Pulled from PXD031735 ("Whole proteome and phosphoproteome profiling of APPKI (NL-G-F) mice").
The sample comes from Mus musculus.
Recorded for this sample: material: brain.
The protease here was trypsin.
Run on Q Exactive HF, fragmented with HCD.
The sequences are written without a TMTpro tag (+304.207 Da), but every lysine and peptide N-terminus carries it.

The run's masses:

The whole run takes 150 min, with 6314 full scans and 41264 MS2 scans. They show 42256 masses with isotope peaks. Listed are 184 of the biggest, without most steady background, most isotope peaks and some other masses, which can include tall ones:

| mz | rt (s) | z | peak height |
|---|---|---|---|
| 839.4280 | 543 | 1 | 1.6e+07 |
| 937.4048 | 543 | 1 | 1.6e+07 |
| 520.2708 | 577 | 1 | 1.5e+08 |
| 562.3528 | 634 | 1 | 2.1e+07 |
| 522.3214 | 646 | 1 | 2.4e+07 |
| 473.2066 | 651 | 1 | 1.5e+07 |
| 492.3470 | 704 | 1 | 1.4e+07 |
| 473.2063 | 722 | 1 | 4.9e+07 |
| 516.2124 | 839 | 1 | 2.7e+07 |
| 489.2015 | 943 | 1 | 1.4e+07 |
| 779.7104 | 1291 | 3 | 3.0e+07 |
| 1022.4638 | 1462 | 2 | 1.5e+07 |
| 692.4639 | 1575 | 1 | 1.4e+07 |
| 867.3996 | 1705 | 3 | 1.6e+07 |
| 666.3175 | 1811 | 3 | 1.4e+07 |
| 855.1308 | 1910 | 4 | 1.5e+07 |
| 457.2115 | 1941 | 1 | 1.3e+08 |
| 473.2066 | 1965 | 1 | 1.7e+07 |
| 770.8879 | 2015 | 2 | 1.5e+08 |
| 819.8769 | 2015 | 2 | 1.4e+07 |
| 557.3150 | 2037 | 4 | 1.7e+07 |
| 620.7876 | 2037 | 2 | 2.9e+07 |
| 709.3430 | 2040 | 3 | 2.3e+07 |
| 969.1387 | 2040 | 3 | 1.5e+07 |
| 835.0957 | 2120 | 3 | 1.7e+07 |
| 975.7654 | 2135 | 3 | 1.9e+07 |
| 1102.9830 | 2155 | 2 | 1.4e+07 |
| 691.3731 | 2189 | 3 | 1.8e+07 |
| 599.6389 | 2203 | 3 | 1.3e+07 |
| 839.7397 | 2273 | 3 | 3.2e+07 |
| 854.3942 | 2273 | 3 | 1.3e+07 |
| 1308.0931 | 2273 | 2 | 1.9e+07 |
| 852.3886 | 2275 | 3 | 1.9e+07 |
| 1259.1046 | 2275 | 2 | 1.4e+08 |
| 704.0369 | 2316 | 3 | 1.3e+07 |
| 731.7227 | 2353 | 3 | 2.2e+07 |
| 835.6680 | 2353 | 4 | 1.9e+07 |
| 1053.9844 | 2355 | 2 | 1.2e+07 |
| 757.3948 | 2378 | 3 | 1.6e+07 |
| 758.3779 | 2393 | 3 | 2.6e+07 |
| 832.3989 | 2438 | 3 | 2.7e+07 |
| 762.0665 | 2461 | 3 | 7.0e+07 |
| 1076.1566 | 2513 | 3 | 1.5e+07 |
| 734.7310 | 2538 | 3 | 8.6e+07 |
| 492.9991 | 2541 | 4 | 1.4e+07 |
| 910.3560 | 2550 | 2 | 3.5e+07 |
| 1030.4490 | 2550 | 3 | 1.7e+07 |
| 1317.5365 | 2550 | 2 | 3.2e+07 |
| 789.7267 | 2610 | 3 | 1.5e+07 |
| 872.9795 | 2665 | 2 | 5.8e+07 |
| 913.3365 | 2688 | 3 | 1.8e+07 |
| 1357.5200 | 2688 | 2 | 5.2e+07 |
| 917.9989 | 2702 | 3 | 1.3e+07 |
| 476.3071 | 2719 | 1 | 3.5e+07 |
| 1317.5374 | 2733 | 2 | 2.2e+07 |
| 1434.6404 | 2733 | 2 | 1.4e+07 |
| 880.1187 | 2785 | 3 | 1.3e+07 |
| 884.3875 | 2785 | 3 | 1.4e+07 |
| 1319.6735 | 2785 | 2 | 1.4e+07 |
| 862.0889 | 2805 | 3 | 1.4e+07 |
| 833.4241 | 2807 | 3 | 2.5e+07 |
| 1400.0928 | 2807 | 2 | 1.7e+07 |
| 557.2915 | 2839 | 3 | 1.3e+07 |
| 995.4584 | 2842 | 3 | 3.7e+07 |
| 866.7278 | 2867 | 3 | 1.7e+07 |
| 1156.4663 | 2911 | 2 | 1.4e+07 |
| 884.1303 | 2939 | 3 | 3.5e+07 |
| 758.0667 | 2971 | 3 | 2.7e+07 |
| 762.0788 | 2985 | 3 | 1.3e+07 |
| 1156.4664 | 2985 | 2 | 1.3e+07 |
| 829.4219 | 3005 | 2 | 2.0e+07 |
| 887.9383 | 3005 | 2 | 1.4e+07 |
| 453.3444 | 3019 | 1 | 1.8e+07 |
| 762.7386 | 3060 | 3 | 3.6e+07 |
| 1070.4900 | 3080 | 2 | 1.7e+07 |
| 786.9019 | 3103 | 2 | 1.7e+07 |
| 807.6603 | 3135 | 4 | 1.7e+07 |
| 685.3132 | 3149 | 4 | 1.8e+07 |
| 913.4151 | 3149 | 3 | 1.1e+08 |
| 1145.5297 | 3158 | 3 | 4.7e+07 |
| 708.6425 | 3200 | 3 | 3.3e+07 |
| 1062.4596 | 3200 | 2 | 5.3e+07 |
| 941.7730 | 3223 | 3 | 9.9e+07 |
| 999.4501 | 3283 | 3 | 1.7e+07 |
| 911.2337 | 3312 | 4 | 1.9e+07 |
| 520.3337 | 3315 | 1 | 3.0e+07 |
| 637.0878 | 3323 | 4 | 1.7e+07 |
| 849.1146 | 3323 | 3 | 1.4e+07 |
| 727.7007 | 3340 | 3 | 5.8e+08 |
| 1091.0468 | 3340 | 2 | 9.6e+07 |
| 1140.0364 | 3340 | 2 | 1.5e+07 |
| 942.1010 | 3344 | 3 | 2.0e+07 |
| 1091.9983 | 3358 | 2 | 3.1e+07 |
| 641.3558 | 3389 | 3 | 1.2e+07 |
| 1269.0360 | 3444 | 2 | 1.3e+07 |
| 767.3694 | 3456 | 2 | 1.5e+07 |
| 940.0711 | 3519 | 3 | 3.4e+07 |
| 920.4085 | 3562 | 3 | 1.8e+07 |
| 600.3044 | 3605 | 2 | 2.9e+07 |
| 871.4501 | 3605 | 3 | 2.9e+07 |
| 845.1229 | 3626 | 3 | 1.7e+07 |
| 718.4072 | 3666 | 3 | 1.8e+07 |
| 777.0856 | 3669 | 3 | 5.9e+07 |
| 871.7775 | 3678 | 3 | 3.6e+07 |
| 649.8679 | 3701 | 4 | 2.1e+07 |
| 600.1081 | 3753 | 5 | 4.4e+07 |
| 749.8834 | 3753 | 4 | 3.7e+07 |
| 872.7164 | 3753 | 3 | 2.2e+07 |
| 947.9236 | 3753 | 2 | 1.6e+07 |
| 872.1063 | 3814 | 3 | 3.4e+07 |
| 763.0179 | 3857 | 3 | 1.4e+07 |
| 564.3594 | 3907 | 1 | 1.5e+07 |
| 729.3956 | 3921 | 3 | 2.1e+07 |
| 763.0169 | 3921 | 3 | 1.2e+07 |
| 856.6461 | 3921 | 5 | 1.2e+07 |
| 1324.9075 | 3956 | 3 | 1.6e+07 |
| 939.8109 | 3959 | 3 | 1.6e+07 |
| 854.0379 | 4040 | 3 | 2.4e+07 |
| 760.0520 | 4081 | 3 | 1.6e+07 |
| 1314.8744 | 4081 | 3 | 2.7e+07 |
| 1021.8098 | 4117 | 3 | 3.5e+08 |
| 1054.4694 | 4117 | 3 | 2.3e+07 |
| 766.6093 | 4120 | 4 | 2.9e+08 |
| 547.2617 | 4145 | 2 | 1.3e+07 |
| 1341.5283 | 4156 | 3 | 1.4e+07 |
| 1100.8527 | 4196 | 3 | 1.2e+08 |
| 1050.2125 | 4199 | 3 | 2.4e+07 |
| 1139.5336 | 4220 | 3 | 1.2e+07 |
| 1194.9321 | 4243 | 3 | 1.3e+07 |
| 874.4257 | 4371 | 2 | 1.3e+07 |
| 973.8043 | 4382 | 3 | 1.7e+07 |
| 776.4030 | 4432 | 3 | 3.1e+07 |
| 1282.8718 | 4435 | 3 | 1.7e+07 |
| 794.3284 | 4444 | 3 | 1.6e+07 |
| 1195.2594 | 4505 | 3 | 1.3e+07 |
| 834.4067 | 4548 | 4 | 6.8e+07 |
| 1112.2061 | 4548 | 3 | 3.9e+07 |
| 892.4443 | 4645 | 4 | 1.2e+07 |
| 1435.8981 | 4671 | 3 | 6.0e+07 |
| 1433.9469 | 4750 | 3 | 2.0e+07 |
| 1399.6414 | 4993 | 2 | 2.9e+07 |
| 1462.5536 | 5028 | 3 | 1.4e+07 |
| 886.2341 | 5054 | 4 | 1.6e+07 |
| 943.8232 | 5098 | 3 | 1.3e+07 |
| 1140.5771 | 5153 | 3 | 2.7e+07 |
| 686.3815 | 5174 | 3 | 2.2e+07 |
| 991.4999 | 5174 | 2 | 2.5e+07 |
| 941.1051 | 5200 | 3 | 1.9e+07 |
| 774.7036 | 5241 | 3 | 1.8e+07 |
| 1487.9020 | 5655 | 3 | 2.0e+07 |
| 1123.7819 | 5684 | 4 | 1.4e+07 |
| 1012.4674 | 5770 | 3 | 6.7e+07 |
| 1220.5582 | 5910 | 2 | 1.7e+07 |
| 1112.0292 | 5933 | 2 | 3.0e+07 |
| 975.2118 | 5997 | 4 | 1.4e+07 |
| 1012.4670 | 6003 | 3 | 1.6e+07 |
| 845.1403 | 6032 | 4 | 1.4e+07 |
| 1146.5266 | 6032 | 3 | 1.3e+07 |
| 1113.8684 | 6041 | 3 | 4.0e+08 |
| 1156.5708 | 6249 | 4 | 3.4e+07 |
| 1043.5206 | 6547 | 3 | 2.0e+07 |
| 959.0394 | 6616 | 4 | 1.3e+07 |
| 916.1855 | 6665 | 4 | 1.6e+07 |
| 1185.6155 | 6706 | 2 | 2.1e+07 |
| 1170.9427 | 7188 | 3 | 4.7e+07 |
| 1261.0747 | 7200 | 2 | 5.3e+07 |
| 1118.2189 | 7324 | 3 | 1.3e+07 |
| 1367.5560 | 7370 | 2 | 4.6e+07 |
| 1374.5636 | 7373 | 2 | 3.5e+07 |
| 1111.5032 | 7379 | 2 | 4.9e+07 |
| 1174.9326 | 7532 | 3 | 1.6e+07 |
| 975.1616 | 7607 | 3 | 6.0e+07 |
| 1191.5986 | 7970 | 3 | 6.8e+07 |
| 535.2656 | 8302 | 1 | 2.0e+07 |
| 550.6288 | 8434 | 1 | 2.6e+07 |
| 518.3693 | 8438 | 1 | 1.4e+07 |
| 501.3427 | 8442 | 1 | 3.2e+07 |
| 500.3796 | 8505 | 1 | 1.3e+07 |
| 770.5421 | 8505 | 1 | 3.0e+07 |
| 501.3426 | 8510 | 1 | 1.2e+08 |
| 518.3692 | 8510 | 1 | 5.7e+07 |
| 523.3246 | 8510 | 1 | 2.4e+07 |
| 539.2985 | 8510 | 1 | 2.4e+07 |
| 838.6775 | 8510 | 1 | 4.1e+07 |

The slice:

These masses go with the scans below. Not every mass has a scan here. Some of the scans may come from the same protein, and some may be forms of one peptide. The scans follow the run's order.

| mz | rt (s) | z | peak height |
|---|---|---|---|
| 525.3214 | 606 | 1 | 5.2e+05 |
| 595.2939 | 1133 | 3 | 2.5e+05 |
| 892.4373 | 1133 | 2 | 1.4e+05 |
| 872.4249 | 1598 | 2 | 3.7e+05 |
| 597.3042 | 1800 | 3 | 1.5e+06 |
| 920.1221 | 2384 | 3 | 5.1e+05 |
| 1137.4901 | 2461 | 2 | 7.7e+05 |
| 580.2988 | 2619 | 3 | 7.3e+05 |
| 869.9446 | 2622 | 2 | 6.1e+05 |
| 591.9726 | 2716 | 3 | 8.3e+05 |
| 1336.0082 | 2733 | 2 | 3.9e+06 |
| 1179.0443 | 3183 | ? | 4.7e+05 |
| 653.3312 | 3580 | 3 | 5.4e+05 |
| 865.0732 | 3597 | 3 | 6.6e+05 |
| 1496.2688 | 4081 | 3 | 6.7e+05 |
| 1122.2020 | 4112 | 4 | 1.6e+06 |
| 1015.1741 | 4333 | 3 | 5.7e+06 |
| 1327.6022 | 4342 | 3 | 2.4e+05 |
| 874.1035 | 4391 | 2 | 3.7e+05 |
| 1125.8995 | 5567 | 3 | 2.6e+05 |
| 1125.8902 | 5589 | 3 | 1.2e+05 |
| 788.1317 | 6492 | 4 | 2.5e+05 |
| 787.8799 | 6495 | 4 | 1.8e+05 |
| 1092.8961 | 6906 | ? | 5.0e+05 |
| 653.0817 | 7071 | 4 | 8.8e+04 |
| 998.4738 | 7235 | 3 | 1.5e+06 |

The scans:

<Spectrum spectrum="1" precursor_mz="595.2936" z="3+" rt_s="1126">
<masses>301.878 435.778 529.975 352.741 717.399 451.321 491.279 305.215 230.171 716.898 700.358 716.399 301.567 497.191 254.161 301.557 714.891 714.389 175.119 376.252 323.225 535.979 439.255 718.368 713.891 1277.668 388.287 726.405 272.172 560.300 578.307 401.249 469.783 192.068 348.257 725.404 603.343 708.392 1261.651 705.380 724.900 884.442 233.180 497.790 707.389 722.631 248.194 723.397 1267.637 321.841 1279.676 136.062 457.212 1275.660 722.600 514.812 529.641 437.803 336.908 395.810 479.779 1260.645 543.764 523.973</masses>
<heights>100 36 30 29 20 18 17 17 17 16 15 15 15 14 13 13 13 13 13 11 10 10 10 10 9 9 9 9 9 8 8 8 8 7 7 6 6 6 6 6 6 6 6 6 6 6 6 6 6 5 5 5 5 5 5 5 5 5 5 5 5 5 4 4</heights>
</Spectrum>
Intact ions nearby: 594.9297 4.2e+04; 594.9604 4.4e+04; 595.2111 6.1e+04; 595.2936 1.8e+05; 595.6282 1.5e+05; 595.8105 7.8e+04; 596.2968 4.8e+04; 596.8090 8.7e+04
Proposed peptides:
- ADSAS(+79.97)PS(+79.97)PRK (confidence 0.65)
- ADS(+79.97)ASPS(+79.97)PRK (confidence 0.35)
The peaks do not settle the modification site.
From: G protein-regulated inducer of neurite outgrowth 1 (Gprin1, Q3UNH4)
Explained peaks, taking the likeliest candidate: 435.78 -> y5-H3PO4++, 352.74 -> y3++, 451.32 -> y1, 491.28 -> b2, 305.22 -> cleaved tag, 376.25 -> b1, 718.37 -> b5-H3PO4, 560.30 -> b3-H2O, 578.31 -> b3, 348.26 -> a1

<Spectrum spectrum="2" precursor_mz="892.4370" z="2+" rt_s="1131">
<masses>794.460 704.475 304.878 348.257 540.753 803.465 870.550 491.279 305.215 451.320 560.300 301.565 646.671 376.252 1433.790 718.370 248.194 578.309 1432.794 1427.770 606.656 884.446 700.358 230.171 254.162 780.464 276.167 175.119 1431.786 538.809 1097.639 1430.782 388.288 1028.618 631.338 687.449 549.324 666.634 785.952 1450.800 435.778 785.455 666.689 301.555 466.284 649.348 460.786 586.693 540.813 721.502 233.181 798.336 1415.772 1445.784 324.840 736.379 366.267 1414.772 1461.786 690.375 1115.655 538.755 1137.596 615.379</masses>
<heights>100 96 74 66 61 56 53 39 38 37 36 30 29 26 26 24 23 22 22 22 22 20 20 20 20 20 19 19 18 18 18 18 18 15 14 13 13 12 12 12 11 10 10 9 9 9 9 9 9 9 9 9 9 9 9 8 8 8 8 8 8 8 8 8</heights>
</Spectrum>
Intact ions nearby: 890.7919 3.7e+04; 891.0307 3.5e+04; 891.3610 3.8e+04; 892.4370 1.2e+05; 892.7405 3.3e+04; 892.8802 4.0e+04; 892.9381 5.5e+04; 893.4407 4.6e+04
Proposed peptides:
- ADSAS(+79.97)PS(+79.97)PRK (confidence 0.65)
- ADS(+79.97)ASPS(+79.97)PRK (confidence 0.30)
The peaks do not settle the modification site.
From: G protein-regulated inducer of neurite outgrowth 1 (Gprin1, Q3UNH4)
Explained peaks, taking the likeliest candidate: 704.48 -> y3, 348.26 -> a1, 870.55 -> y5-H3PO4, 491.28 -> b2, 305.22 -> cleaved tag, 451.32 -> y1, 560.30 -> b3-H2O, 376.25 -> b1, 718.37 -> b5-H3PO4, 578.31 -> b3, 631.34 -> b4-H2O, 687.45 -> y3-NH3, 435.78 -> y5-H3PO4++, 649.35 -> b4, 798.34 -> b5-H2O

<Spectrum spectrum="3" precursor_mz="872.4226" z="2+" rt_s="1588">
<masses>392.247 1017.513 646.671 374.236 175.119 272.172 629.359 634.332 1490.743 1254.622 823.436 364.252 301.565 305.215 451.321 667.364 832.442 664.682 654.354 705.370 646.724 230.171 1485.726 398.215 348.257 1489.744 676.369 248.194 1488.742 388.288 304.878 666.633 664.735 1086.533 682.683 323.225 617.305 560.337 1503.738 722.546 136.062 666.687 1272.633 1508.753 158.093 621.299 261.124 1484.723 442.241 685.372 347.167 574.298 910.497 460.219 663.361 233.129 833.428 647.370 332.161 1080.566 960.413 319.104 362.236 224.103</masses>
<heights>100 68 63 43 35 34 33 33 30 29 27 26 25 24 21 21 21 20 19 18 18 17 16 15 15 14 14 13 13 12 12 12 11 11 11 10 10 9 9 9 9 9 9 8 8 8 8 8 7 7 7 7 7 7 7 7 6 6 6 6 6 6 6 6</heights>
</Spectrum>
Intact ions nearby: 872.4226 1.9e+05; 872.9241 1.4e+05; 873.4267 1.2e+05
Proposed peptides:
- SPAS(+79.97)PSQAPYAQR (confidence 0.95)
From: Cytoplasmic polyadenylation element-binding protein 3 (Cpeb3, Q7TN99)
Explained peaks: 392.25 -> b1, 1017.51 -> y9, 175.12 -> y1, 629.36 -> b4-H3PO4, 634.33 -> y5, 1254.62 -> y12-H3PO4, 823.44 -> precursor-H3PO4++, 364.25 -> a1, 305.22 -> cleaved tag, 705.37 -> y6, 1086.53 -> y10-H3PO4, 617.31 -> y5-NH3, 560.34 -> b3, 158.09 -> y1-NH3, 460.22 -> int(QAPY), 833.43 -> y7, 332.16 -> int(APY)

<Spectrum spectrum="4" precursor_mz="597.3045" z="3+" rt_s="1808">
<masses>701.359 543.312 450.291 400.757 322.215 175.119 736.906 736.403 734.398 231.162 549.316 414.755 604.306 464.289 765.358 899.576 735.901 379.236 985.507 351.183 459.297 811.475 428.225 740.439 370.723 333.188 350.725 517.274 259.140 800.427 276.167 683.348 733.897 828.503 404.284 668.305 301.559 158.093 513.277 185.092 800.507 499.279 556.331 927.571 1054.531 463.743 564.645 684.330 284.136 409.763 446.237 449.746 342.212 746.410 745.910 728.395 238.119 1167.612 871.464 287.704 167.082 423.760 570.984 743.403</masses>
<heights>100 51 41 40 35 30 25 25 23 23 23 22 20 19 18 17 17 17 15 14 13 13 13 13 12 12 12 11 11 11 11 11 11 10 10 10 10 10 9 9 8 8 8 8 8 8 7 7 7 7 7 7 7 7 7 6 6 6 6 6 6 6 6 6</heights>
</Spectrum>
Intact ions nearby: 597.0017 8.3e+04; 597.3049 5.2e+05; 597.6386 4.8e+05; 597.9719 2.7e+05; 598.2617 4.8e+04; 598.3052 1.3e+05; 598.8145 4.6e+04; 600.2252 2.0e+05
Proposed peptides:
- RLS(+79.97)GGAVPSASM(+15.99)TR (confidence 0.99)
From: Protein NDRG4 (Ndrg4, Q8BTG7)
Explained peaks: 701.36 -> y7-CH4SO, 322.22 -> b3-H3PO4++, 175.12 -> y1, 231.16 -> b1++, 414.76 -> b6-H3PO4++, 604.31 -> y6-CH4SO, 464.29 -> b7-H3PO4++, 765.36 -> y7, 379.24 -> b5-H3PO4++, 985.51 -> y11-CH4SO, 428.23 -> b5++, 350.73 -> b4-H3PO4++, 517.27 -> y5-CH4SO, 259.14 -> y2-NH3, 800.43 -> y8-CH4SO, 276.17 -> y2, 828.50 -> b6-H3PO4, 668.31 -> y6, 158.09 -> y1-NH3, 513.28 -> b7++, 556.33 -> b9-H3PO4++, 927.57 -> b7-H3PO4, 463.74 -> b6++, 564.65 -> precursor-H3PO4+++, 446.24 -> y4-CH4SO, 871.46 -> y9-CH4SO, 287.70 -> b2++

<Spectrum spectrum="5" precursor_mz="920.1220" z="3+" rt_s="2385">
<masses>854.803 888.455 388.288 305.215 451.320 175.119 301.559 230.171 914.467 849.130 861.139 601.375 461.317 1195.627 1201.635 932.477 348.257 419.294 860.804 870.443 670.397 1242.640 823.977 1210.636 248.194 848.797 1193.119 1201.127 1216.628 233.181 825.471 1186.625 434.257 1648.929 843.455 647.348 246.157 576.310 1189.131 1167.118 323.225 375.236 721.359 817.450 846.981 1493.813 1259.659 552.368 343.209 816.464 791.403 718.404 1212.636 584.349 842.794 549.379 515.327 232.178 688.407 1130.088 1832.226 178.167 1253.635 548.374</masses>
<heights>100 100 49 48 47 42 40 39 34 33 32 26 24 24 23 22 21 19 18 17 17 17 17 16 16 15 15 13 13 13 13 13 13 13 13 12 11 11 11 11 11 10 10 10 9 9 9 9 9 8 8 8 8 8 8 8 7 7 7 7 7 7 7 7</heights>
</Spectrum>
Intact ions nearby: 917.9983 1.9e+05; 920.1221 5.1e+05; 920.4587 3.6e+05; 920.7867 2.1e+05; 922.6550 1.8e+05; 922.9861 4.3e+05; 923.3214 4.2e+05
Proposed peptides:
- RAS(+79.97)SEDT(+79.97)LNKPGSASSGVAR (confidence 0.60)
- RASS(+79.97)EDT(+79.97)LNKPGSASSGVAR (confidence 0.30)
The peaks do not settle the modification site.
From: Cytospin-B (Specc1, Q5SXY1)
Explained peaks, taking the likeliest candidate: 888.46 -> y10, 305.22 -> cleaved tag, 175.12 -> y1, 601.38 -> b3-H3PO4, 461.32 -> b1, 932.48 -> b6-H3PO4, 870.44 -> y10-H2O, 647.35 -> y7, 246.16 -> y2, 576.31 -> y6, 817.45 -> b5-H3PO4, 791.40 -> y9, 515.33 -> b2-NH3, 688.41 -> b4-H3PO4

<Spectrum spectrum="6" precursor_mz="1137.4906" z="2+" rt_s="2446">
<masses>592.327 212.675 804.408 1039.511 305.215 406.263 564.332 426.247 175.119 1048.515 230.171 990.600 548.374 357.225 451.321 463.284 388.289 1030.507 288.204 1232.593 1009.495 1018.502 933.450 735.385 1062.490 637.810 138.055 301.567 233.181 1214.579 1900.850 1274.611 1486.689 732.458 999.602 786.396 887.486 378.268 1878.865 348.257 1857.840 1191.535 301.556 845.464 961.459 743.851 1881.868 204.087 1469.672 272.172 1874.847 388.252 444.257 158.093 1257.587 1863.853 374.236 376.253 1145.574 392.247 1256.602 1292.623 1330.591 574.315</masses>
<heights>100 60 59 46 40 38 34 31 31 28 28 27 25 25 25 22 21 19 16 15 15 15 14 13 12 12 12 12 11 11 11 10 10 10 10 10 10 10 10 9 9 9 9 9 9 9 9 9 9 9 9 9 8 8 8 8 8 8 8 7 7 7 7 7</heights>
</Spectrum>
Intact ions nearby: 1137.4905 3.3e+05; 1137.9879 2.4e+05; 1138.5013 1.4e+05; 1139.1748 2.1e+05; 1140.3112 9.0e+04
Proposed peptides:
- TGEPDEEEGT(+79.97)FRSS(+79.97)IR (confidence 0.75)
- TGEPDEEEGTFRS(+79.97)S(+79.97)IR (confidence 0.10)
- TGEPDEEEGT(+79.97)FRS(+79.97)SIR (confidence 0.10)
The peaks do not settle the modification site.
From: Phospholemman (Fxyd1, Q9Z239)
Explained peaks, taking the likeliest candidate: 592.33 -> b3, 804.41 -> b5, 305.22 -> cleaved tag, 406.26 -> b1, 564.33 -> a3, 175.12 -> y1, 357.23 -> y3-H3PO4, 463.28 -> b2, 288.20 -> y2, 933.45 -> b6, 1062.49 -> b7, 786.40 -> b5-H2O, 378.27 -> a1, 1191.54 -> b8, 444.26 -> y4-H3PO4, 158.09 -> y1-NH3, 574.32 -> b3-H2O

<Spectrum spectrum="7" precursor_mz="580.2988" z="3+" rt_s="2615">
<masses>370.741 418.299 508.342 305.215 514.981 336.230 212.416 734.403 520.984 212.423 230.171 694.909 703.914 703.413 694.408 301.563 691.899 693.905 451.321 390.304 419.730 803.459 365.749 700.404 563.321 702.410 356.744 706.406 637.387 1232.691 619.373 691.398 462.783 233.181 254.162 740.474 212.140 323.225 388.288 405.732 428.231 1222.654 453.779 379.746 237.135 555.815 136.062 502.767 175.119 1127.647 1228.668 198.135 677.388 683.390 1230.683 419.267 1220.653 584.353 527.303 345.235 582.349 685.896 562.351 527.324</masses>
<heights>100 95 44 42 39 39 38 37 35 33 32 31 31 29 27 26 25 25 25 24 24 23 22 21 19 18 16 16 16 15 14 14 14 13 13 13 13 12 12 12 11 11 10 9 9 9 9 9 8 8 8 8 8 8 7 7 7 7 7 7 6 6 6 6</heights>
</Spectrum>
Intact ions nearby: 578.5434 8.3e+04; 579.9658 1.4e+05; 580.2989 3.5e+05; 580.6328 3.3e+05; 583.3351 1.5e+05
Proposed peptides:
- LPRS(+79.97)PS(+79.97)EGK (confidence 0.99)
From: Potassium channel subfamily T member 1 (Kcnt1, Q6ZPR4)
Explained peaks: 370.74 -> b4-H3PO4++, 418.30 -> b1, 508.34 -> y2, 305.22 -> cleaved tag, 336.23 -> b3++, 451.32 -> y1, 390.30 -> a1, 419.73 -> b4++, 803.46 -> y5-H3PO4, 706.41 -> y4-H3PO4, 637.39 -> y3, 619.37 -> y3-H2O, 740.47 -> b4-H3PO4, 502.77 -> b6-H3PO4++, 419.27 -> b5-H3PO4++

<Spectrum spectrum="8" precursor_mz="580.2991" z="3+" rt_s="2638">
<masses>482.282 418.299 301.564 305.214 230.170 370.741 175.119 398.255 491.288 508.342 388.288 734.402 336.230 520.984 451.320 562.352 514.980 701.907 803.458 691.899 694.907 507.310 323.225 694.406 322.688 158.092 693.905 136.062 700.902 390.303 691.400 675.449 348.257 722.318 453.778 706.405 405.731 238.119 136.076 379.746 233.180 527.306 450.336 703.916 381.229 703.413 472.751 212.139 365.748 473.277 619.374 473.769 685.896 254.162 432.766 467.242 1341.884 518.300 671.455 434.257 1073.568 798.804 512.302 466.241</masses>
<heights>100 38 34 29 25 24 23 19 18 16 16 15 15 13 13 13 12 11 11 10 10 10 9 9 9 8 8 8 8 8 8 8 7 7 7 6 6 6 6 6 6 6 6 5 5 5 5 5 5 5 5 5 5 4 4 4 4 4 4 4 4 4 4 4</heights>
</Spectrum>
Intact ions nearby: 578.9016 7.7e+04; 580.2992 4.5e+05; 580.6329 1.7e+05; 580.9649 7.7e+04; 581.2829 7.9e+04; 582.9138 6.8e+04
The same precursor as scan 7 and at about the same time. The peaks in common include scan 7's b1, b3++, y1 and y2.
Proposed peptides:
- LPRS(+79.97)PS(+79.97)EGK (confidence 0.99)
From: Potassium channel subfamily T member 1 (Kcnt1, Q6ZPR4)
Explained peaks: 418.30 -> b1, 305.21 -> cleaved tag, 370.74 -> b4-H3PO4++, 508.34 -> y2, 336.23 -> b3++, 451.32 -> y1, 803.46 -> y5-H3PO4, 390.30 -> a1, 706.41 -> y4-H3PO4, 619.37 -> y3-H2O, 671.46 -> b3

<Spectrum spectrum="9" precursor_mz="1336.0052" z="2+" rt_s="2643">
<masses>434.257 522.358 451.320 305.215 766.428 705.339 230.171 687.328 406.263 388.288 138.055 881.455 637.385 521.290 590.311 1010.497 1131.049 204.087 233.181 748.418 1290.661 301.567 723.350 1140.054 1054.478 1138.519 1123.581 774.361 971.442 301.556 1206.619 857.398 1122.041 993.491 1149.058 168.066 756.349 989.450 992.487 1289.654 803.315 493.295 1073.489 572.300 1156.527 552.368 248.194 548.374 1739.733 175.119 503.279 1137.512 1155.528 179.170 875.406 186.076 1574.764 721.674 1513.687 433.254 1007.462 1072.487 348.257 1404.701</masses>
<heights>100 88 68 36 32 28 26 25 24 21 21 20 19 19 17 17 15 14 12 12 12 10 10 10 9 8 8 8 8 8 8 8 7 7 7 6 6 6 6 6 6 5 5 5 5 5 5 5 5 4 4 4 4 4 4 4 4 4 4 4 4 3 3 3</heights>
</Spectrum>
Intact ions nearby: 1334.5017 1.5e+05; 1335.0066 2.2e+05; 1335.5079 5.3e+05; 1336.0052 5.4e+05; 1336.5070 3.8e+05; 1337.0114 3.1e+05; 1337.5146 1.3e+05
Proposed peptides: none found

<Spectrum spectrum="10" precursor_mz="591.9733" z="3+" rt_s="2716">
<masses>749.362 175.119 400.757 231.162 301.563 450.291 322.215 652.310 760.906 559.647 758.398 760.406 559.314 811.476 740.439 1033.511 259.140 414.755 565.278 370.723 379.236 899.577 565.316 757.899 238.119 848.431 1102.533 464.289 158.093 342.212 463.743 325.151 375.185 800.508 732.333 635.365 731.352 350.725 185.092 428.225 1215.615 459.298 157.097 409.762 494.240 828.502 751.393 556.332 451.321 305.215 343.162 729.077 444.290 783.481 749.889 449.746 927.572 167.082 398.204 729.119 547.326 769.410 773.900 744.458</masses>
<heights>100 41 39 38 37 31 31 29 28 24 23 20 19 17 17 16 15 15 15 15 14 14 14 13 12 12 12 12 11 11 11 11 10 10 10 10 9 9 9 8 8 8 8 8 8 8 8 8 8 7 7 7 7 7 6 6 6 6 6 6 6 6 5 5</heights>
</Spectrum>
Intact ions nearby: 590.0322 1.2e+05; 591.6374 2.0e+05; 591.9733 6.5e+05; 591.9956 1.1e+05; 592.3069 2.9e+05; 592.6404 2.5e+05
Relative to scan 4, the neutral mass is about 15.99 Da lighter. Recurring here: scan 4's b1++, b5++, b6++ and y1. Shifted by that mass: scan 4's y6 to 652.31, y7 to 749.36.
Proposed peptides:
- RLS(+79.97)GGAVPSASMTR (confidence 0.99)
From: Protein NDRG4 (Ndrg4, Q8BTG7)
Explained peaks: 749.36 -> y7, 175.12 -> y1, 231.16 -> b1++, 322.22 -> b3-H3PO4++, 652.31 -> y6, 559.65 -> precursor-H3PO4+++ isotope, 559.31 -> precursor-H3PO4+++, 1033.51 -> y11, 259.14 -> y2-NH3, 414.76 -> b6-H3PO4++, 565.28 -> y5, 379.24 -> b5-H3PO4++, 848.43 -> y8, 1102.53 -> y12-H3PO4, 464.29 -> b7-H3PO4++, 158.09 -> y1-NH3, 463.74 -> b6++, 375.19 -> y7++, 732.33 -> y7-NH3, 635.37 -> b11-H3PO4++, 731.35 -> y7-H2O, 350.73 -> b4-H3PO4++, 185.09 -> int(PS), 428.23 -> b5++, 1215.62 -> y13-H3PO4, 157.10 -> int(PS-CO), 494.24 -> y4, 828.50 -> b6-H3PO4, 556.33 -> b9-H3PO4++, 305.22 -> cleaved tag, 343.16 -> int(PSAS), 927.57 -> b7-H3PO4, 167.08 -> int(PS-H2O)

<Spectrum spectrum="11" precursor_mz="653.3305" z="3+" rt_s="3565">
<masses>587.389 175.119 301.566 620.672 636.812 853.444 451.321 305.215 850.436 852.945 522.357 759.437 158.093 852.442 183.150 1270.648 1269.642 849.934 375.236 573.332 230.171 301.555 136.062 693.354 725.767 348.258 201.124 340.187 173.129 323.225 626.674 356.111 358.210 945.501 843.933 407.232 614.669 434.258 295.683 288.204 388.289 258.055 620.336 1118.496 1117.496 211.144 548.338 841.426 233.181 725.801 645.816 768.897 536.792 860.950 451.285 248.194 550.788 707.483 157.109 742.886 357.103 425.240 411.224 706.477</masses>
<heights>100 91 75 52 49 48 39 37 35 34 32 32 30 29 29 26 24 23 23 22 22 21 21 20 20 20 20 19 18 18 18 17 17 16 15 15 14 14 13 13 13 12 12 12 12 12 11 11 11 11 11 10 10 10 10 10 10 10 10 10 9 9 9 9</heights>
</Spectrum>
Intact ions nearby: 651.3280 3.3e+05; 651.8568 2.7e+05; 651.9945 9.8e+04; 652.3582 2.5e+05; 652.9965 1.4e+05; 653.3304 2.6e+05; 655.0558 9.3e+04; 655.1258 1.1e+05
Proposed peptides:
- ERPGS(+79.97)TGEGDLVSLR picked at isotope +1 (confidence 0.90)
- ERPGST(+79.97)GEGDLVSLR picked at isotope +1 (confidence 0.05)
The peaks do not settle the modification site.
From: G protein-regulated inducer of neurite outgrowth 1 (Gprin1, Q3UNH4)
Explained peaks, taking the likeliest candidate: 587.39 -> y5, 175.12 -> y1, 620.67 -> precursor-H3PO4+++ isotope, 636.81 -> b10-H3PO4++, 305.22 -> cleaved tag, 759.44 -> y7, 158.09 -> y1-NH3, 1270.65 -> y13-H3PO4 isotope, 1269.64 -> y13-H3PO4, 375.24 -> y3, 573.33 -> b2-NH3, 693.35 -> b11-H3PO4++, 358.21 -> y3-NH3, 945.50 -> y9, 407.23 -> b5-H3PO4++, 434.26 -> b1, 295.68 -> b2++, 288.20 -> y2, 620.34 -> precursor-H3PO4+++, 550.79 -> b8-H3PO4++, 157.11 -> y1-H2O, 742.89 -> b12-H3PO4++

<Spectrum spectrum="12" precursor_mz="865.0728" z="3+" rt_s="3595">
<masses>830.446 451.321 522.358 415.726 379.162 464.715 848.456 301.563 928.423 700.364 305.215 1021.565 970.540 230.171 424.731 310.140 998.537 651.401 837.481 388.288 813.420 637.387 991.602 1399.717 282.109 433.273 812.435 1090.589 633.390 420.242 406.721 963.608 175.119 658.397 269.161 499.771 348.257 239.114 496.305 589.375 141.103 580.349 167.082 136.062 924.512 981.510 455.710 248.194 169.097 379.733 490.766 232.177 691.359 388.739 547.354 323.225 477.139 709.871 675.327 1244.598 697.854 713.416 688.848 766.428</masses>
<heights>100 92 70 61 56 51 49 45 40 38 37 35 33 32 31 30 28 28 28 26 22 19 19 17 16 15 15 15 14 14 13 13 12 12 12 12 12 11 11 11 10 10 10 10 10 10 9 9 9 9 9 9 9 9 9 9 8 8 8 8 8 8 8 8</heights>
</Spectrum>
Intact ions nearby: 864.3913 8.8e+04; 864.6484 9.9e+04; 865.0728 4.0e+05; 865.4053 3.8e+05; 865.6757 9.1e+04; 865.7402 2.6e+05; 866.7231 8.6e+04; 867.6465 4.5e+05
Proposed peptides:
- QRS(+79.97)GDPAPPDS(+79.97)PSWEAK (confidence 0.99)
From: Splicing factor, arginine/serine-rich 19 (Scaf1, Q5U4C3)
Explained peaks: 830.45 -> b5-H3PO4, 451.32 -> y1, 522.36 -> y2, 415.73 -> b5-H3PO4++, 464.72 -> b5++, 928.42 -> b5, 700.36 -> y10-H3PO4++, 305.22 -> cleaved tag, 1021.57 -> y6, 310.14 -> int(PPD), 998.54 -> b7-H3PO4, 651.40 -> y3, 837.48 -> y4, 1399.72 -> y10-H3PO4, 433.27 -> b1, 1090.59 -> y7-H3PO4, 633.39 -> y3-H2O, 658.40 -> b3-H3PO4, 499.77 -> b7-H3PO4++, 589.38 -> b2, 141.10 -> int(PA-CO), 924.51 -> y5, 455.71 -> b5-H2O++, 169.10 -> int(PA), 477.14 -> int(PPDS(+79.97))

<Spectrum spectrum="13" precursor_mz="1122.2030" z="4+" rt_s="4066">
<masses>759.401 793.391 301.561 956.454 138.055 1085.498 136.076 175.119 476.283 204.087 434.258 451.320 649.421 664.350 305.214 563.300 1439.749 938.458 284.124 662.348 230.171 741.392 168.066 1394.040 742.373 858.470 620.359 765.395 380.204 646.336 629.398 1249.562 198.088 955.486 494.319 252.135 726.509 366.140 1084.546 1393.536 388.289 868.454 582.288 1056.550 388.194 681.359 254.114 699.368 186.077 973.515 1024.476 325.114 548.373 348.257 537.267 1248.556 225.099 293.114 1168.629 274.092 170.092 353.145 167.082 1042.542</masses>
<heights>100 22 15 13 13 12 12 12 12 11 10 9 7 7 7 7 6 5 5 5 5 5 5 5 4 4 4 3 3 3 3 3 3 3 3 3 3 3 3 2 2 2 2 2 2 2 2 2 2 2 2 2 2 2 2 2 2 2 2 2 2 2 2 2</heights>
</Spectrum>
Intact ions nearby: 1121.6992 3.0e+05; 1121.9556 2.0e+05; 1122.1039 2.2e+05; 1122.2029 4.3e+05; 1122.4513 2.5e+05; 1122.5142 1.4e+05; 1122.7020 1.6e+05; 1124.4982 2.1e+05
Proposed peptides:
- EETEYEYSGSEEEDDSHGEEGEPS(+79.97)S(+79.97)IM(+15.99)NVPGESTLR picked at isotope +1 (confidence 0.10)
- EETEYEYS(+79.97)GSEEEDDSHGEEGEPSS(+79.97)IM(+15.99)NVPGESTLR picked at isotope +1 (confidence 0.10)
- EETEYEYSGSEEEDDS(+79.97)HGEEGEPSS(+79.97)IM(+15.99)NVPGESTLR picked at isotope +1 (confidence 0.10)
- EETEYEYS(+79.97)GSEEEDDSHGEEGEPS(+79.97)SIM(+15.99)NVPGESTLR picked at isotope +1 (confidence 0.10)
The peaks do not settle the modification site.
From: Misshapen-like kinase 1 (Mink1, Q9JM52), if the peptide is right
Explained peaks, taking the likeliest candidate: 759.40 -> y7, 793.39 -> b4, 956.45 -> b5, 1085.50 -> b6, 136.08 -> Y immonium, 175.12 -> y1, 476.28 -> y4, 434.26 -> b1, 664.35 -> b3, 305.21 -> cleaved tag, 563.30 -> b2, 284.12 -> int(GEP), 662.35 -> y6, 741.39 -> y7-H2O, 742.37 -> y7-NH3, 858.47 -> y8, 765.40 -> a4, 380.20 -> y7++, 646.34 -> b3-H2O, 1249.56 -> b7 isotope, 955.49 -> y9-NH3, 1248.56 -> b7, 225.10 -> int(SH), 293.11 -> int(EY), 1168.63 -> y11-CH4SO

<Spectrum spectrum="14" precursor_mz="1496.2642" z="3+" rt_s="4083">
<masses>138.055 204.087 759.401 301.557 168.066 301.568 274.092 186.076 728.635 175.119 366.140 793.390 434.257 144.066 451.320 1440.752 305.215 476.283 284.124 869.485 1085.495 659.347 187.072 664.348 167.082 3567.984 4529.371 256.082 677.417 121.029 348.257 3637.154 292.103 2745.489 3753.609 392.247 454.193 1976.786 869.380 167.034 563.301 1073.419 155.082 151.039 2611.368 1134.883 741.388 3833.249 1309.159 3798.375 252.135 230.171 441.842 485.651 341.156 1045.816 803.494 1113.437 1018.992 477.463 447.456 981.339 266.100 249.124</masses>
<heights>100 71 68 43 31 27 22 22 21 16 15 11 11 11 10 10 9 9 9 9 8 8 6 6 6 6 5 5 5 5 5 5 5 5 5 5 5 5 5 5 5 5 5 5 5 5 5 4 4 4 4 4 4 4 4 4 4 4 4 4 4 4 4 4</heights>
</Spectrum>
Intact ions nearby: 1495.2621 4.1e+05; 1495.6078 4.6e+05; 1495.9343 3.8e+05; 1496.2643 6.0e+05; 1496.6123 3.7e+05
Proposed peptides:
- EETEYEYSGSEEEDDSHGEEGEPS(+79.97)S(+79.97)IM(+15.99)NVPGESTLR picked at isotope +2 (confidence 0.05)
- EETEYEY(+79.97)SGSEEEDDSHGEEGEPSS(+79.97)IM(+15.99)NVPGESTLR picked at isotope +2 (confidence 0.05)
- EETEYEYSGSEEEDDS(+79.97)HGEEGEPSS(+79.97)IM(+15.99)NVPGESTLR picked at isotope +2 (confidence 0.05)
- EETEYEYS(+79.97)GSEEEDDSHGEEGEPSS(+79.97)IM(+15.99)NVPGESTLR picked at isotope +2 (confidence 0.05)
The peaks do not settle the modification site.
From: Misshapen-like kinase 1 (Mink1, Q9JM52), if the peptide is right
Explained peaks, taking the likeliest candidate: 759.40 -> y7, 175.12 -> y1, 793.39 -> b4, 434.26 -> b1, 305.22 -> cleaved tag, 476.28 -> y4, 1085.50 -> b6, 664.35 -> b3, 563.30 -> b2, 741.39 -> y7-H2O

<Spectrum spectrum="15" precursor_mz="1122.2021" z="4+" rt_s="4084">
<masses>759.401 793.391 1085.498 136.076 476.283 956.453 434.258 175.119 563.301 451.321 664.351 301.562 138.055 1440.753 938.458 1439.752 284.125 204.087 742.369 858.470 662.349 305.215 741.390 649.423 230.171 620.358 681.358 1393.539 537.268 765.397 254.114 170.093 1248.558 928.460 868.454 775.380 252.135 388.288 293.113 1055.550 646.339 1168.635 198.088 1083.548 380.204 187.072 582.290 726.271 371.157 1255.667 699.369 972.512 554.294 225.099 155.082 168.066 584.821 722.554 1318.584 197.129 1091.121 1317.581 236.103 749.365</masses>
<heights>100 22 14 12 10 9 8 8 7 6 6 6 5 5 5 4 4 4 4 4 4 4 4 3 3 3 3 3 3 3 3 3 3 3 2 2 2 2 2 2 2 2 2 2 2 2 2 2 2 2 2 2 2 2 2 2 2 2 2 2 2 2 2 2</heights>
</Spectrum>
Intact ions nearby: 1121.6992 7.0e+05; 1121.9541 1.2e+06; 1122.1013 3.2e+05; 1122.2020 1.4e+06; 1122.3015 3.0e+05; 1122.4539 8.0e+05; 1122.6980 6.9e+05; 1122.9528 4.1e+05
Proposed peptides:
- EETEYEYS(+79.97)GSEEEDDSHGEEGEPSS(+79.97)IM(+15.99)NVPGESTLR picked at isotope +1 (confidence 0.10)
- EETEYEYS(+79.97)GSEEEDDSHGEEGEPS(+79.97)SIM(+15.99)NVPGESTLR picked at isotope +1 (confidence 0.10)
- EETEYEYSGS(+79.97)EEEDDSHGEEGEPSS(+79.97)IM(+15.99)NVPGESTLR picked at isotope +1 (confidence 0.10)
- EETEYEYSGSEEEDDSHGEEGEPS(+79.97)S(+79.97)IM(+15.99)NVPGESTLR picked at isotope +1 (confidence 0.10)
The peaks do not settle the modification site.
From: Misshapen-like kinase 1 (Mink1, Q9JM52), if the peptide is right
Explained peaks, taking the likeliest candidate: 759.40 -> y7, 793.39 -> b4, 1085.50 -> b6, 136.08 -> Y immonium, 476.28 -> y4, 956.45 -> b5, 434.26 -> b1, 175.12 -> y1, 563.30 -> b2, 664.35 -> b3, 284.13 -> int(GEP), 742.37 -> y7-NH3, 858.47 -> y8, 662.35 -> y6, 305.22 -> cleaved tag, 741.39 -> y7-H2O, 765.40 -> a4, 1248.56 -> b7, 928.46 -> a5, 775.38 -> b4-H2O, 293.11 -> int(EY), 1055.55 -> y10-CH4SO, 646.34 -> b3-H2O, 1168.64 -> y11-CH4SO, 380.20 -> y7++, 187.07 -> int(GE), 371.16 -> int(GEPS), 972.51 -> y9, 225.10 -> int(SH), 155.08 -> int(PG), 1318.58 -> b8-H3PO4 isotope, 197.13 -> int(VP), 1317.58 -> b8-H3PO4

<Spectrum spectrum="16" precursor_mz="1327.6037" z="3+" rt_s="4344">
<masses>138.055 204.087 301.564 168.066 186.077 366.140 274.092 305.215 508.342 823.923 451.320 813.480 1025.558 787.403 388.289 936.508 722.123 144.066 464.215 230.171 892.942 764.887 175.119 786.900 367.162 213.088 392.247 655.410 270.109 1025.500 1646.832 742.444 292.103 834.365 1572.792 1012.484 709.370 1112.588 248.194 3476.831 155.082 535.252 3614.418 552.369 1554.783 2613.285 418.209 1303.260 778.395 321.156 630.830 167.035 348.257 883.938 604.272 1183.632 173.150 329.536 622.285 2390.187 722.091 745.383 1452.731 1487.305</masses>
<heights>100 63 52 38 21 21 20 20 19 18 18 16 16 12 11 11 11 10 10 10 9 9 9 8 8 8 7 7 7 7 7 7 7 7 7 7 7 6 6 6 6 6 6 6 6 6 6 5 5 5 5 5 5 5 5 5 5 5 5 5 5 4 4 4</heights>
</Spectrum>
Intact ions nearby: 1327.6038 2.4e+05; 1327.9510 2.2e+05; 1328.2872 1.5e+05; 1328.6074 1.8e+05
Proposed peptides:
- SSTEARPGTS(+79.97)TAGT(+79.97)PDGPEAPPGPDASPDASFGK (confidence 0.55)
- SSTEARPGT(+79.97)STAGT(+79.97)PDGPEAPPGPDASPDASFGK (confidence 0.30)
The peaks do not settle the modification site.
From: Membrane-associated phosphatidylinositol transfer protein 1 (Pitpnm1, O35954)
Explained peaks, taking the likeliest candidate: 305.22 -> cleaved tag, 508.34 -> y2, 823.92 -> y14++, 451.32 -> y1, 813.48 -> y5, 1025.56 -> y7, 936.51 -> b6, 464.22 -> int(PPGPD), 367.16 -> int(PDGP), 392.25 -> b1, 655.41 -> y3, 270.11 -> int(PDG), 1646.83 -> y14, 742.44 -> y4, 709.37 -> b4, 1112.59 -> y8, 535.25 -> int(PPGPDA), 630.83 -> b10-H3PO4++, 1183.63 -> y9, 745.38 -> b13-H3PO4++, 1452.73 -> y12

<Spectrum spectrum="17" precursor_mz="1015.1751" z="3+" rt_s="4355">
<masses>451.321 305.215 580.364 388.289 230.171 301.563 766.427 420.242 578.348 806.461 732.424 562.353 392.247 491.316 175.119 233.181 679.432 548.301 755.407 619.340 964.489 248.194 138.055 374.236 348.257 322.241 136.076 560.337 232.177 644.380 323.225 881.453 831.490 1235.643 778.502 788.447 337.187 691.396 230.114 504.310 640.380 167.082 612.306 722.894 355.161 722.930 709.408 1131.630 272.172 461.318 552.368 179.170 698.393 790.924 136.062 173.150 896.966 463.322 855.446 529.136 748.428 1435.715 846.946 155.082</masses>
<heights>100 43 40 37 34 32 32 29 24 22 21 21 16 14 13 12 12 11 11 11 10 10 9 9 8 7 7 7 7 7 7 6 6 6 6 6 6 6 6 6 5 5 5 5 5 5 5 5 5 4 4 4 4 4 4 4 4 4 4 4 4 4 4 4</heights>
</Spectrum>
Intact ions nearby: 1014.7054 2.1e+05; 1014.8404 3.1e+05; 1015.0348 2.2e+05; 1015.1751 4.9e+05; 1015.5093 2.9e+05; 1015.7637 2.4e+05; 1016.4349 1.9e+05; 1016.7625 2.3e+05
Proposed peptides:
- DQALKDDDAET(+79.97)GLTDGEEK picked at isotope +1 (confidence 0.50)
- DQALKDDDAETGLT(+79.97)DGEEK picked at isotope +1 (confidence 0.50)
The peaks do not settle the modification site.
From: Synaptotagmin-1 (Syt1, P46096)
Explained peaks, taking the likeliest candidate: 451.32 -> y1, 305.22 -> cleaved tag, 580.36 -> y2, 766.43 -> y4, 420.24 -> b1, 732.42 -> b4, 562.35 -> y2-H2O, 392.25 -> a1, 548.30 -> b2, 755.41 -> b8++, 619.34 -> b3, 964.49 -> y6-H2O, 881.45 -> y5, 1235.64 -> y9-H3PO4, 691.40 -> y3-H2O, 640.38 -> b6++, 709.41 -> y3, 790.92 -> b9++, 896.97 -> b11-H3PO4++, 855.45 -> b10++, 1435.72 -> y11-H3PO4

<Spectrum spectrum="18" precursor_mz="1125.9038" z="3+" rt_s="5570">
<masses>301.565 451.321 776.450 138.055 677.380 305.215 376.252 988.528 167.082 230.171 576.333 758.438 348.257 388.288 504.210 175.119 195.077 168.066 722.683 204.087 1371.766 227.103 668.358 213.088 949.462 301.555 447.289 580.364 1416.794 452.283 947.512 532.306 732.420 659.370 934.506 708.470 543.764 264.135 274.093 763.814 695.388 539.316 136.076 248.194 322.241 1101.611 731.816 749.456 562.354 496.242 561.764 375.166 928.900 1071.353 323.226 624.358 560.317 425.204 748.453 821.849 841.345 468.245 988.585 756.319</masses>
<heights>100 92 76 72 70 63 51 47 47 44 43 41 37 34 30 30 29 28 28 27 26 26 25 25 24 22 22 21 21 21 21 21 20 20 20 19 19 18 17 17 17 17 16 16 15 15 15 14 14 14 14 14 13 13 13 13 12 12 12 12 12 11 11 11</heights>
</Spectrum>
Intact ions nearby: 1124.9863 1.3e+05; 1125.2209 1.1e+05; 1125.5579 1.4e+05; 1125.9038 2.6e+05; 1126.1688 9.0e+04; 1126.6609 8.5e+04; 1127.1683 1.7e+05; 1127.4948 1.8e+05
Proposed peptides:
- AAETVPDLPS(+79.97)PPTEAPAPASNTS(+79.97)TRK picked at isotope +2 (confidence 0.40)
- AAETVPDLPS(+79.97)PPTEAPAPAS(+79.97)NTSTRK picked at isotope +2 (confidence 0.20)
- AAETVPDLPS(+79.97)PPTEAPAPASNT(+79.97)STRK picked at isotope +2 (confidence 0.10)
- AAETVPDLPSPPT(+79.97)EAPAPASNTS(+79.97)TRK picked at isotope +2 (confidence 0.05)
The peaks do not settle the modification site.
From: TOM1-like protein 2 (Tom1l2, Q5SRX1), if the peptide is right
Explained peaks, taking the likeliest candidate: 451.32 -> y1, 776.45 -> b5, 677.38 -> b4, 305.22 -> cleaved tag, 376.25 -> b1, 988.53 -> b7, 576.33 -> b3, 758.44 -> b5-H2O, 348.26 -> a1, 447.29 -> b2, 659.37 -> b4-H2O, 708.47 -> y3, 1101.61 -> b8, 749.46 -> a5 isotope, 496.24 -> int(PPTEA), 624.36 -> y9-H3PO4++, 425.20 -> int(PPTE), 748.45 -> a5

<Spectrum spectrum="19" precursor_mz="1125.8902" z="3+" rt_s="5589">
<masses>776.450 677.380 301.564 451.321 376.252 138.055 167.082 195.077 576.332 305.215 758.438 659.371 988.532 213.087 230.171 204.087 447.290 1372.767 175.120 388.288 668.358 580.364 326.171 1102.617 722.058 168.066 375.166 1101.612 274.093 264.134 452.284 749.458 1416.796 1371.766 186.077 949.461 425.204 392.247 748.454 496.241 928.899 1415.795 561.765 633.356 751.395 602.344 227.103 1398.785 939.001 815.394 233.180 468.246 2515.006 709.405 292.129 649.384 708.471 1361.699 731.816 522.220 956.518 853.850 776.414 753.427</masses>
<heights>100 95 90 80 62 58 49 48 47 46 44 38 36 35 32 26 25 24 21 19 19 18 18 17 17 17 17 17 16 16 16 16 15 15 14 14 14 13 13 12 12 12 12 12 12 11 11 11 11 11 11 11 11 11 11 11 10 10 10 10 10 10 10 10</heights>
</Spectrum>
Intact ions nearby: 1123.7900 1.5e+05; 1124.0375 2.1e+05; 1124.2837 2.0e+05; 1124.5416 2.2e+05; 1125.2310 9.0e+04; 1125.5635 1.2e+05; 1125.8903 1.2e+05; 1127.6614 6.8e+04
Proposed peptides:
- AAETVPDLPS(+79.97)PPTEAPAPASNTS(+79.97)TRK picked at isotope +2 (confidence 0.25)
- AAETVPDLPS(+79.97)PPT(+79.97)EAPAPASNTSTRK picked at isotope +2 (confidence 0.20)
- AAETVPDLPS(+79.97)PPTEAPAPAS(+79.97)NTSTRK picked at isotope +2 (confidence 0.20)
- AAETVPDLPS(+79.97)PPTEAPAPASNT(+79.97)STRK picked at isotope +2 (confidence 0.10)
The peaks do not settle the modification site.
From: TOM1-like protein 2 (Tom1l2, Q5SRX1), if the peptide is right
Explained peaks, taking the likeliest candidate: 776.45 -> b5, 677.38 -> b4, 451.32 -> y1, 376.25 -> b1, 576.33 -> b3, 305.22 -> cleaved tag, 758.44 -> b5-H2O, 659.37 -> b4-H2O, 988.53 -> b7, 447.29 -> b2, 326.17 -> int(PDL), 1102.62 -> b8 isotope, 1101.61 -> b8, 749.46 -> a5 isotope, 1416.80 -> y11-H3PO4 isotope, 425.20 -> int(PPTE), 748.45 -> a5, 496.24 -> int(PPTEA), 1415.80 -> y11-H3PO4, 649.38 -> a4, 708.47 -> y3

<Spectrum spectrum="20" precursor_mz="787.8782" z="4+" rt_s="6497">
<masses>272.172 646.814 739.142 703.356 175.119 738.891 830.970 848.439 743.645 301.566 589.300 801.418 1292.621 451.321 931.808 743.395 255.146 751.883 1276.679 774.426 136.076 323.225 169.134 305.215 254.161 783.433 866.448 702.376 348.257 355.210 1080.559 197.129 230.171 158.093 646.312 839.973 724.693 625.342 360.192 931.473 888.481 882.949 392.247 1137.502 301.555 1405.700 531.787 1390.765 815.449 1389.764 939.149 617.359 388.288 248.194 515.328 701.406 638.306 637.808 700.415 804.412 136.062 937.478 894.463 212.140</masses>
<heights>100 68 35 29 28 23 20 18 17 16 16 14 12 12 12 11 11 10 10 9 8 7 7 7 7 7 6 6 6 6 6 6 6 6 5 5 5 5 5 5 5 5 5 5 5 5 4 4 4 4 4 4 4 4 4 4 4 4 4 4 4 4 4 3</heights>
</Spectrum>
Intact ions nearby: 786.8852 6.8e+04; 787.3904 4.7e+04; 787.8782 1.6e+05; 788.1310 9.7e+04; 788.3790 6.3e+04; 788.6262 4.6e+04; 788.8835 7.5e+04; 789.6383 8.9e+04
Proposed peptides:
- RAWNTEDDLPVY(+79.97)LARPGSAAQT(+79.97)PR (confidence 0.60)
- RAWNTEDDLPVYLARPGS(+79.97)AAQT(+79.97)PR (confidence 0.30)
The peaks do not settle the modification site.
From: Dihydropyrimidinase-related protein 1 (Crmp1, Q6P1J1)
Explained peaks, taking the likeliest candidate: 272.17 -> y2, 646.81 -> b8++, 703.36 -> b9++, 175.12 -> y1, 589.30 -> b7++, 801.42 -> b11++, 1292.62 -> b8, 255.15 -> y2-NH3, 751.88 -> b10++, 136.08 -> Y immonium, 169.13 -> int(PV-CO), 305.22 -> cleaved tag, 254.16 -> y2-H2O, 866.45 -> y9-H3PO4, 355.21 -> y3-H3PO4, 197.13 -> int(PV), 158.09 -> y1-NH3, 625.34 -> y6-H3PO4, 1405.70 -> b9, 531.79 -> b6++, 815.45 -> b4-NH3, 515.33 -> b2-NH3, 701.41 -> b3-NH3, 638.31 -> b8-NH3++, 637.81 -> b8-H2O++, 937.48 -> y17-H3PO4++

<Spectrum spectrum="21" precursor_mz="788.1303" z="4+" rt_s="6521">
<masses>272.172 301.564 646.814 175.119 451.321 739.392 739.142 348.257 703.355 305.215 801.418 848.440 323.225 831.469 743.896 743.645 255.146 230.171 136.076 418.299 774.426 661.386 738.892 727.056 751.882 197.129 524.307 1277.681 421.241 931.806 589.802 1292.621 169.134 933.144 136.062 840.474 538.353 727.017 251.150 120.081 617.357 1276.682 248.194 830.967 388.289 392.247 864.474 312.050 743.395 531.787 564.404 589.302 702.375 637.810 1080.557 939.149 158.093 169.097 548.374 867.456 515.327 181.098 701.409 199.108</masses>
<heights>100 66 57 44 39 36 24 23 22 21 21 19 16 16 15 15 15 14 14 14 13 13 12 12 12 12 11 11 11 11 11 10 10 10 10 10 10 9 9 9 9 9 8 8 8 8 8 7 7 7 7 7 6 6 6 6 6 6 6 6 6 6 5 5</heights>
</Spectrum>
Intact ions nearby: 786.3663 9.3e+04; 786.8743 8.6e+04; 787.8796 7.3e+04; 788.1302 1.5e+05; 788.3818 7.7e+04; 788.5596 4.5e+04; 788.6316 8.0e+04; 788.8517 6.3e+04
Proposed peptides:
- RAWNTEDDLPVYLARPGS(+79.97)AAQT(+79.97)PR picked at isotope +1 (confidence 0.45)
- RAWNTEDDLPVY(+79.97)LARPGSAAQT(+79.97)PR picked at isotope +1 (confidence 0.35)
The peaks do not settle the modification site.
From: Dihydropyrimidinase-related protein 1 (Crmp1, Q6P1J1)
Explained peaks, taking the likeliest candidate: 272.17 -> y2, 646.81 -> b8++, 175.12 -> y1, 703.36 -> b9++, 305.22 -> cleaved tag, 801.42 -> b11++, 255.15 -> y2-NH3, 136.08 -> Y immonium, 751.88 -> b10++, 589.80 -> b7++ isotope, 1292.62 -> b8, 531.79 -> b6++, 589.30 -> b7++, 702.38 -> b15+++, 637.81 -> b8-H2O++, 158.09 -> y1-NH3, 515.33 -> b2-NH3, 701.41 -> b3-NH3

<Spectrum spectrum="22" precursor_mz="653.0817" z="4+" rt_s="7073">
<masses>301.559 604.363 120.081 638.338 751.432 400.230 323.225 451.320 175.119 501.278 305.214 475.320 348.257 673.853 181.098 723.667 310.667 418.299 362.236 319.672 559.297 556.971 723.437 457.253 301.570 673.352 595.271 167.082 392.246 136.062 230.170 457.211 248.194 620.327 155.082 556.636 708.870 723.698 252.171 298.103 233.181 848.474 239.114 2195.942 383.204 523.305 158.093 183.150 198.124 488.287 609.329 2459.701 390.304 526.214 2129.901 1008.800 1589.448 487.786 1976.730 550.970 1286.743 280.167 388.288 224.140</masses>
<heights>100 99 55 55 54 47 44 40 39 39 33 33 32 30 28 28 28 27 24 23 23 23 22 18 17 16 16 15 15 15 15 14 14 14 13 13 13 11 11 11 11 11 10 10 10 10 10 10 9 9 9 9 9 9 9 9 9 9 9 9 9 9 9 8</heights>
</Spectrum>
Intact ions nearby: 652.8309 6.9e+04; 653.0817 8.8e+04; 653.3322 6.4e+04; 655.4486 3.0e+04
Proposed peptides:
- GIEFPM(+15.99)ADLDALS(+79.97)PIHTPQR picked at isotope +1 (confidence 0.90)
From: TOM1-like protein 2 (Tom1l2, Q5SRX1)
Explained peaks: 604.36 -> b3, 120.08 -> F immonium, 638.34 -> y5, 751.43 -> b4, 400.23 -> y3, 175.12 -> y1, 501.28 -> y4, 305.21 -> cleaved tag, 475.32 -> b2, 310.67 -> y5-H2O++, 362.24 -> b1, 319.67 -> y5++, 723.44 -> a4, 620.33 -> y5-H2O, 383.20 -> y3-NH3, 158.09 -> y1-NH3

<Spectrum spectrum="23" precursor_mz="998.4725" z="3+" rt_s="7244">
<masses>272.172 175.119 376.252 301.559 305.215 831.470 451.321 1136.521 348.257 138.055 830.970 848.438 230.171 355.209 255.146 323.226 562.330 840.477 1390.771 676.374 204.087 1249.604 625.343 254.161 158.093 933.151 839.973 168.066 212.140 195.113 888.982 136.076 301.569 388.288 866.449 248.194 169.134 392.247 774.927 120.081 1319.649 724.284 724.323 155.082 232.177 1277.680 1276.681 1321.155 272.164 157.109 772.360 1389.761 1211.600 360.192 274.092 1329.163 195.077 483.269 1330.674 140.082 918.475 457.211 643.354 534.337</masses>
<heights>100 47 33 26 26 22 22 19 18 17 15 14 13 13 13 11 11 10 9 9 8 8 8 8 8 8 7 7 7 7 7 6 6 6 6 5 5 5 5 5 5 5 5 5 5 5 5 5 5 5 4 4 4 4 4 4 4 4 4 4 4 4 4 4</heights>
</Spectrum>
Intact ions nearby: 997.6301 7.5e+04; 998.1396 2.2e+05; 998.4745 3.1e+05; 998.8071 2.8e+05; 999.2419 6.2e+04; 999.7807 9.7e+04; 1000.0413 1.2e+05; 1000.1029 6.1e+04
Proposed peptides:
- AWNTEDDLPVY(+79.97)LARPGSAAQT(+79.97)PR picked at isotope +1 (confidence 0.90)
- AWNTEDDLPVYLARPGS(+79.97)AAQT(+79.97)PR picked at isotope +1 (confidence 0.05)
The peaks do not settle the modification site.
From: Dihydropyrimidinase-related protein 1 (Crmp1, Q6P1J1)
Explained peaks, taking the likeliest candidate: 272.17 -> y2, 175.12 -> y1, 376.25 -> b1, 305.22 -> cleaved tag, 1136.52 -> b7, 348.26 -> a1, 355.21 -> y3-H3PO4, 255.15 -> y2-NH3, 562.33 -> b2, 676.37 -> b3, 1249.60 -> b8, 625.34 -> y6-H3PO4, 254.16 -> y2-H2O, 158.09 -> y1-NH3, 136.08 -> Y immonium, 866.45 -> y9-H3PO4, 155.08 -> int(PG), 157.11 -> y1-H2O, 483.27 -> y4-H3PO4, 534.34 -> a2

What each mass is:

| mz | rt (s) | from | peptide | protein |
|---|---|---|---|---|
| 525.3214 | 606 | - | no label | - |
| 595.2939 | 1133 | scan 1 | ADSAS(+79.97)PS(+79.97)PRK (site uncertain) | Gprin1 |
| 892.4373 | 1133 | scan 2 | ADSAS(+79.97)PS(+79.97)PRK (site uncertain) | Gprin1 |
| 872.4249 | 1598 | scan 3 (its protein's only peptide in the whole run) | SPAS(+79.97)PSQAPYAQR | Cpeb3 (rests on one peptide) |
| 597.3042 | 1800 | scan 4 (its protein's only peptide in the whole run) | RLS(+79.97)GGAVPSASM(+15.99)TR | Ndrg4 (rests on one peptide) |
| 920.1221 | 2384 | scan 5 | RAS(+79.97)SEDT(+79.97)LNKPGSASSGVAR (site uncertain) | Specc1 |
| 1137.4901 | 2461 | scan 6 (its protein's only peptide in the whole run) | TGEPDEEEGT(+79.97)FRSS(+79.97)IR (site uncertain) | Fxyd1 (rests on one peptide) |
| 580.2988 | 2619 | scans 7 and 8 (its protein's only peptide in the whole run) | LPRS(+79.97)PS(+79.97)EGK | Kcnt1 (rests on one peptide) |
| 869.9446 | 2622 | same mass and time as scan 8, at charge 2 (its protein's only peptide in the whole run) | LPRS(+79.97)PS(+79.97)EGK | Kcnt1 (rests on one peptide) |
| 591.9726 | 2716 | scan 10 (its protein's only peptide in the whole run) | RLS(+79.97)GGAVPSASMTR | Ndrg4 (rests on one peptide) |
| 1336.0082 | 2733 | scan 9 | no label | - |
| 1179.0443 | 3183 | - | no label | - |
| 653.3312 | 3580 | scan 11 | ERPGS(+79.97)TGEGDLVSLR picked at isotope +1 (site uncertain) | Gprin1 |
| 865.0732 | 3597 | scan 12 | QRS(+79.97)GDPAPPDS(+79.97)PSWEAK | Scaf1 |
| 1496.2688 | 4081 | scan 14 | EETEYEYSGSEEEDDSHGEEGEPS(+79.97)S(+79.97)IM(+15.99)NVPGESTLR picked at isotope +2 (only a guess) | Mink1, if the peptide is right |
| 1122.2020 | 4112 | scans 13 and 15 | EETEYEYS(+79.97)GSEEEDDSHGEEGEPSS(+79.97)IM(+15.99)NVPGESTLR picked at isotope +1 (only a guess) | Mink1, if the peptide is right |
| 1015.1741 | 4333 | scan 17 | DQALKDDDAET(+79.97)GLTDGEEK picked at isotope +1 (site uncertain) | Syt1 |
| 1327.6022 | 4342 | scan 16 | SSTEARPGTS(+79.97)TAGT(+79.97)PDGPEAPPGPDASPDASFGK (site uncertain) | Pitpnm1 |
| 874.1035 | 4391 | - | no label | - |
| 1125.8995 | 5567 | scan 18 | AAETVPDLPS(+79.97)PPTEAPAPASNTS(+79.97)TRK picked at isotope +2 (only a guess) | Tom1l2, if the peptide is right |
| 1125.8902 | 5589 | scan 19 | AAETVPDLPS(+79.97)PPTEAPAPASNTS(+79.97)TRK picked at isotope +2 (only a guess) | Tom1l2, if the peptide is right |
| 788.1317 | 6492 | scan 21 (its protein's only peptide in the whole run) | RAWNTEDDLPVYLARPGS(+79.97)AAQT(+79.97)PR picked at isotope +1 (site uncertain) | Crmp1 (rests on one peptide) |
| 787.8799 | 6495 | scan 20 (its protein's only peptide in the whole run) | RAWNTEDDLPVY(+79.97)LARPGSAAQT(+79.97)PR (site uncertain) | Crmp1 (rests on one peptide) |
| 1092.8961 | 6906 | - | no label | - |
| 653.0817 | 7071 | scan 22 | GIEFPM(+15.99)ADLDALS(+79.97)PIHTPQR picked at isotope +1 | Tom1l2 |
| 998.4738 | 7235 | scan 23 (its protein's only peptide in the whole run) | AWNTEDDLPVY(+79.97)LARPGSAAQT(+79.97)PR picked at isotope +1 (site uncertain) | Crmp1 (rests on one peptide) |

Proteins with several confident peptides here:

- Scans 1, 2 and 11: 2 peptides of G protein-regulated inducer of neurite outgrowth 1 (Gprin1, Q3UNH4). These scans cover residues 215-229 and 616-625 of its 932 residues.
- Scans 20, 21 and 23: 2 peptides of Dihydropyrimidinase-related protein 1 (Crmp1, Q6P1J1). These scans cover residues 6-29 of its 686 residues.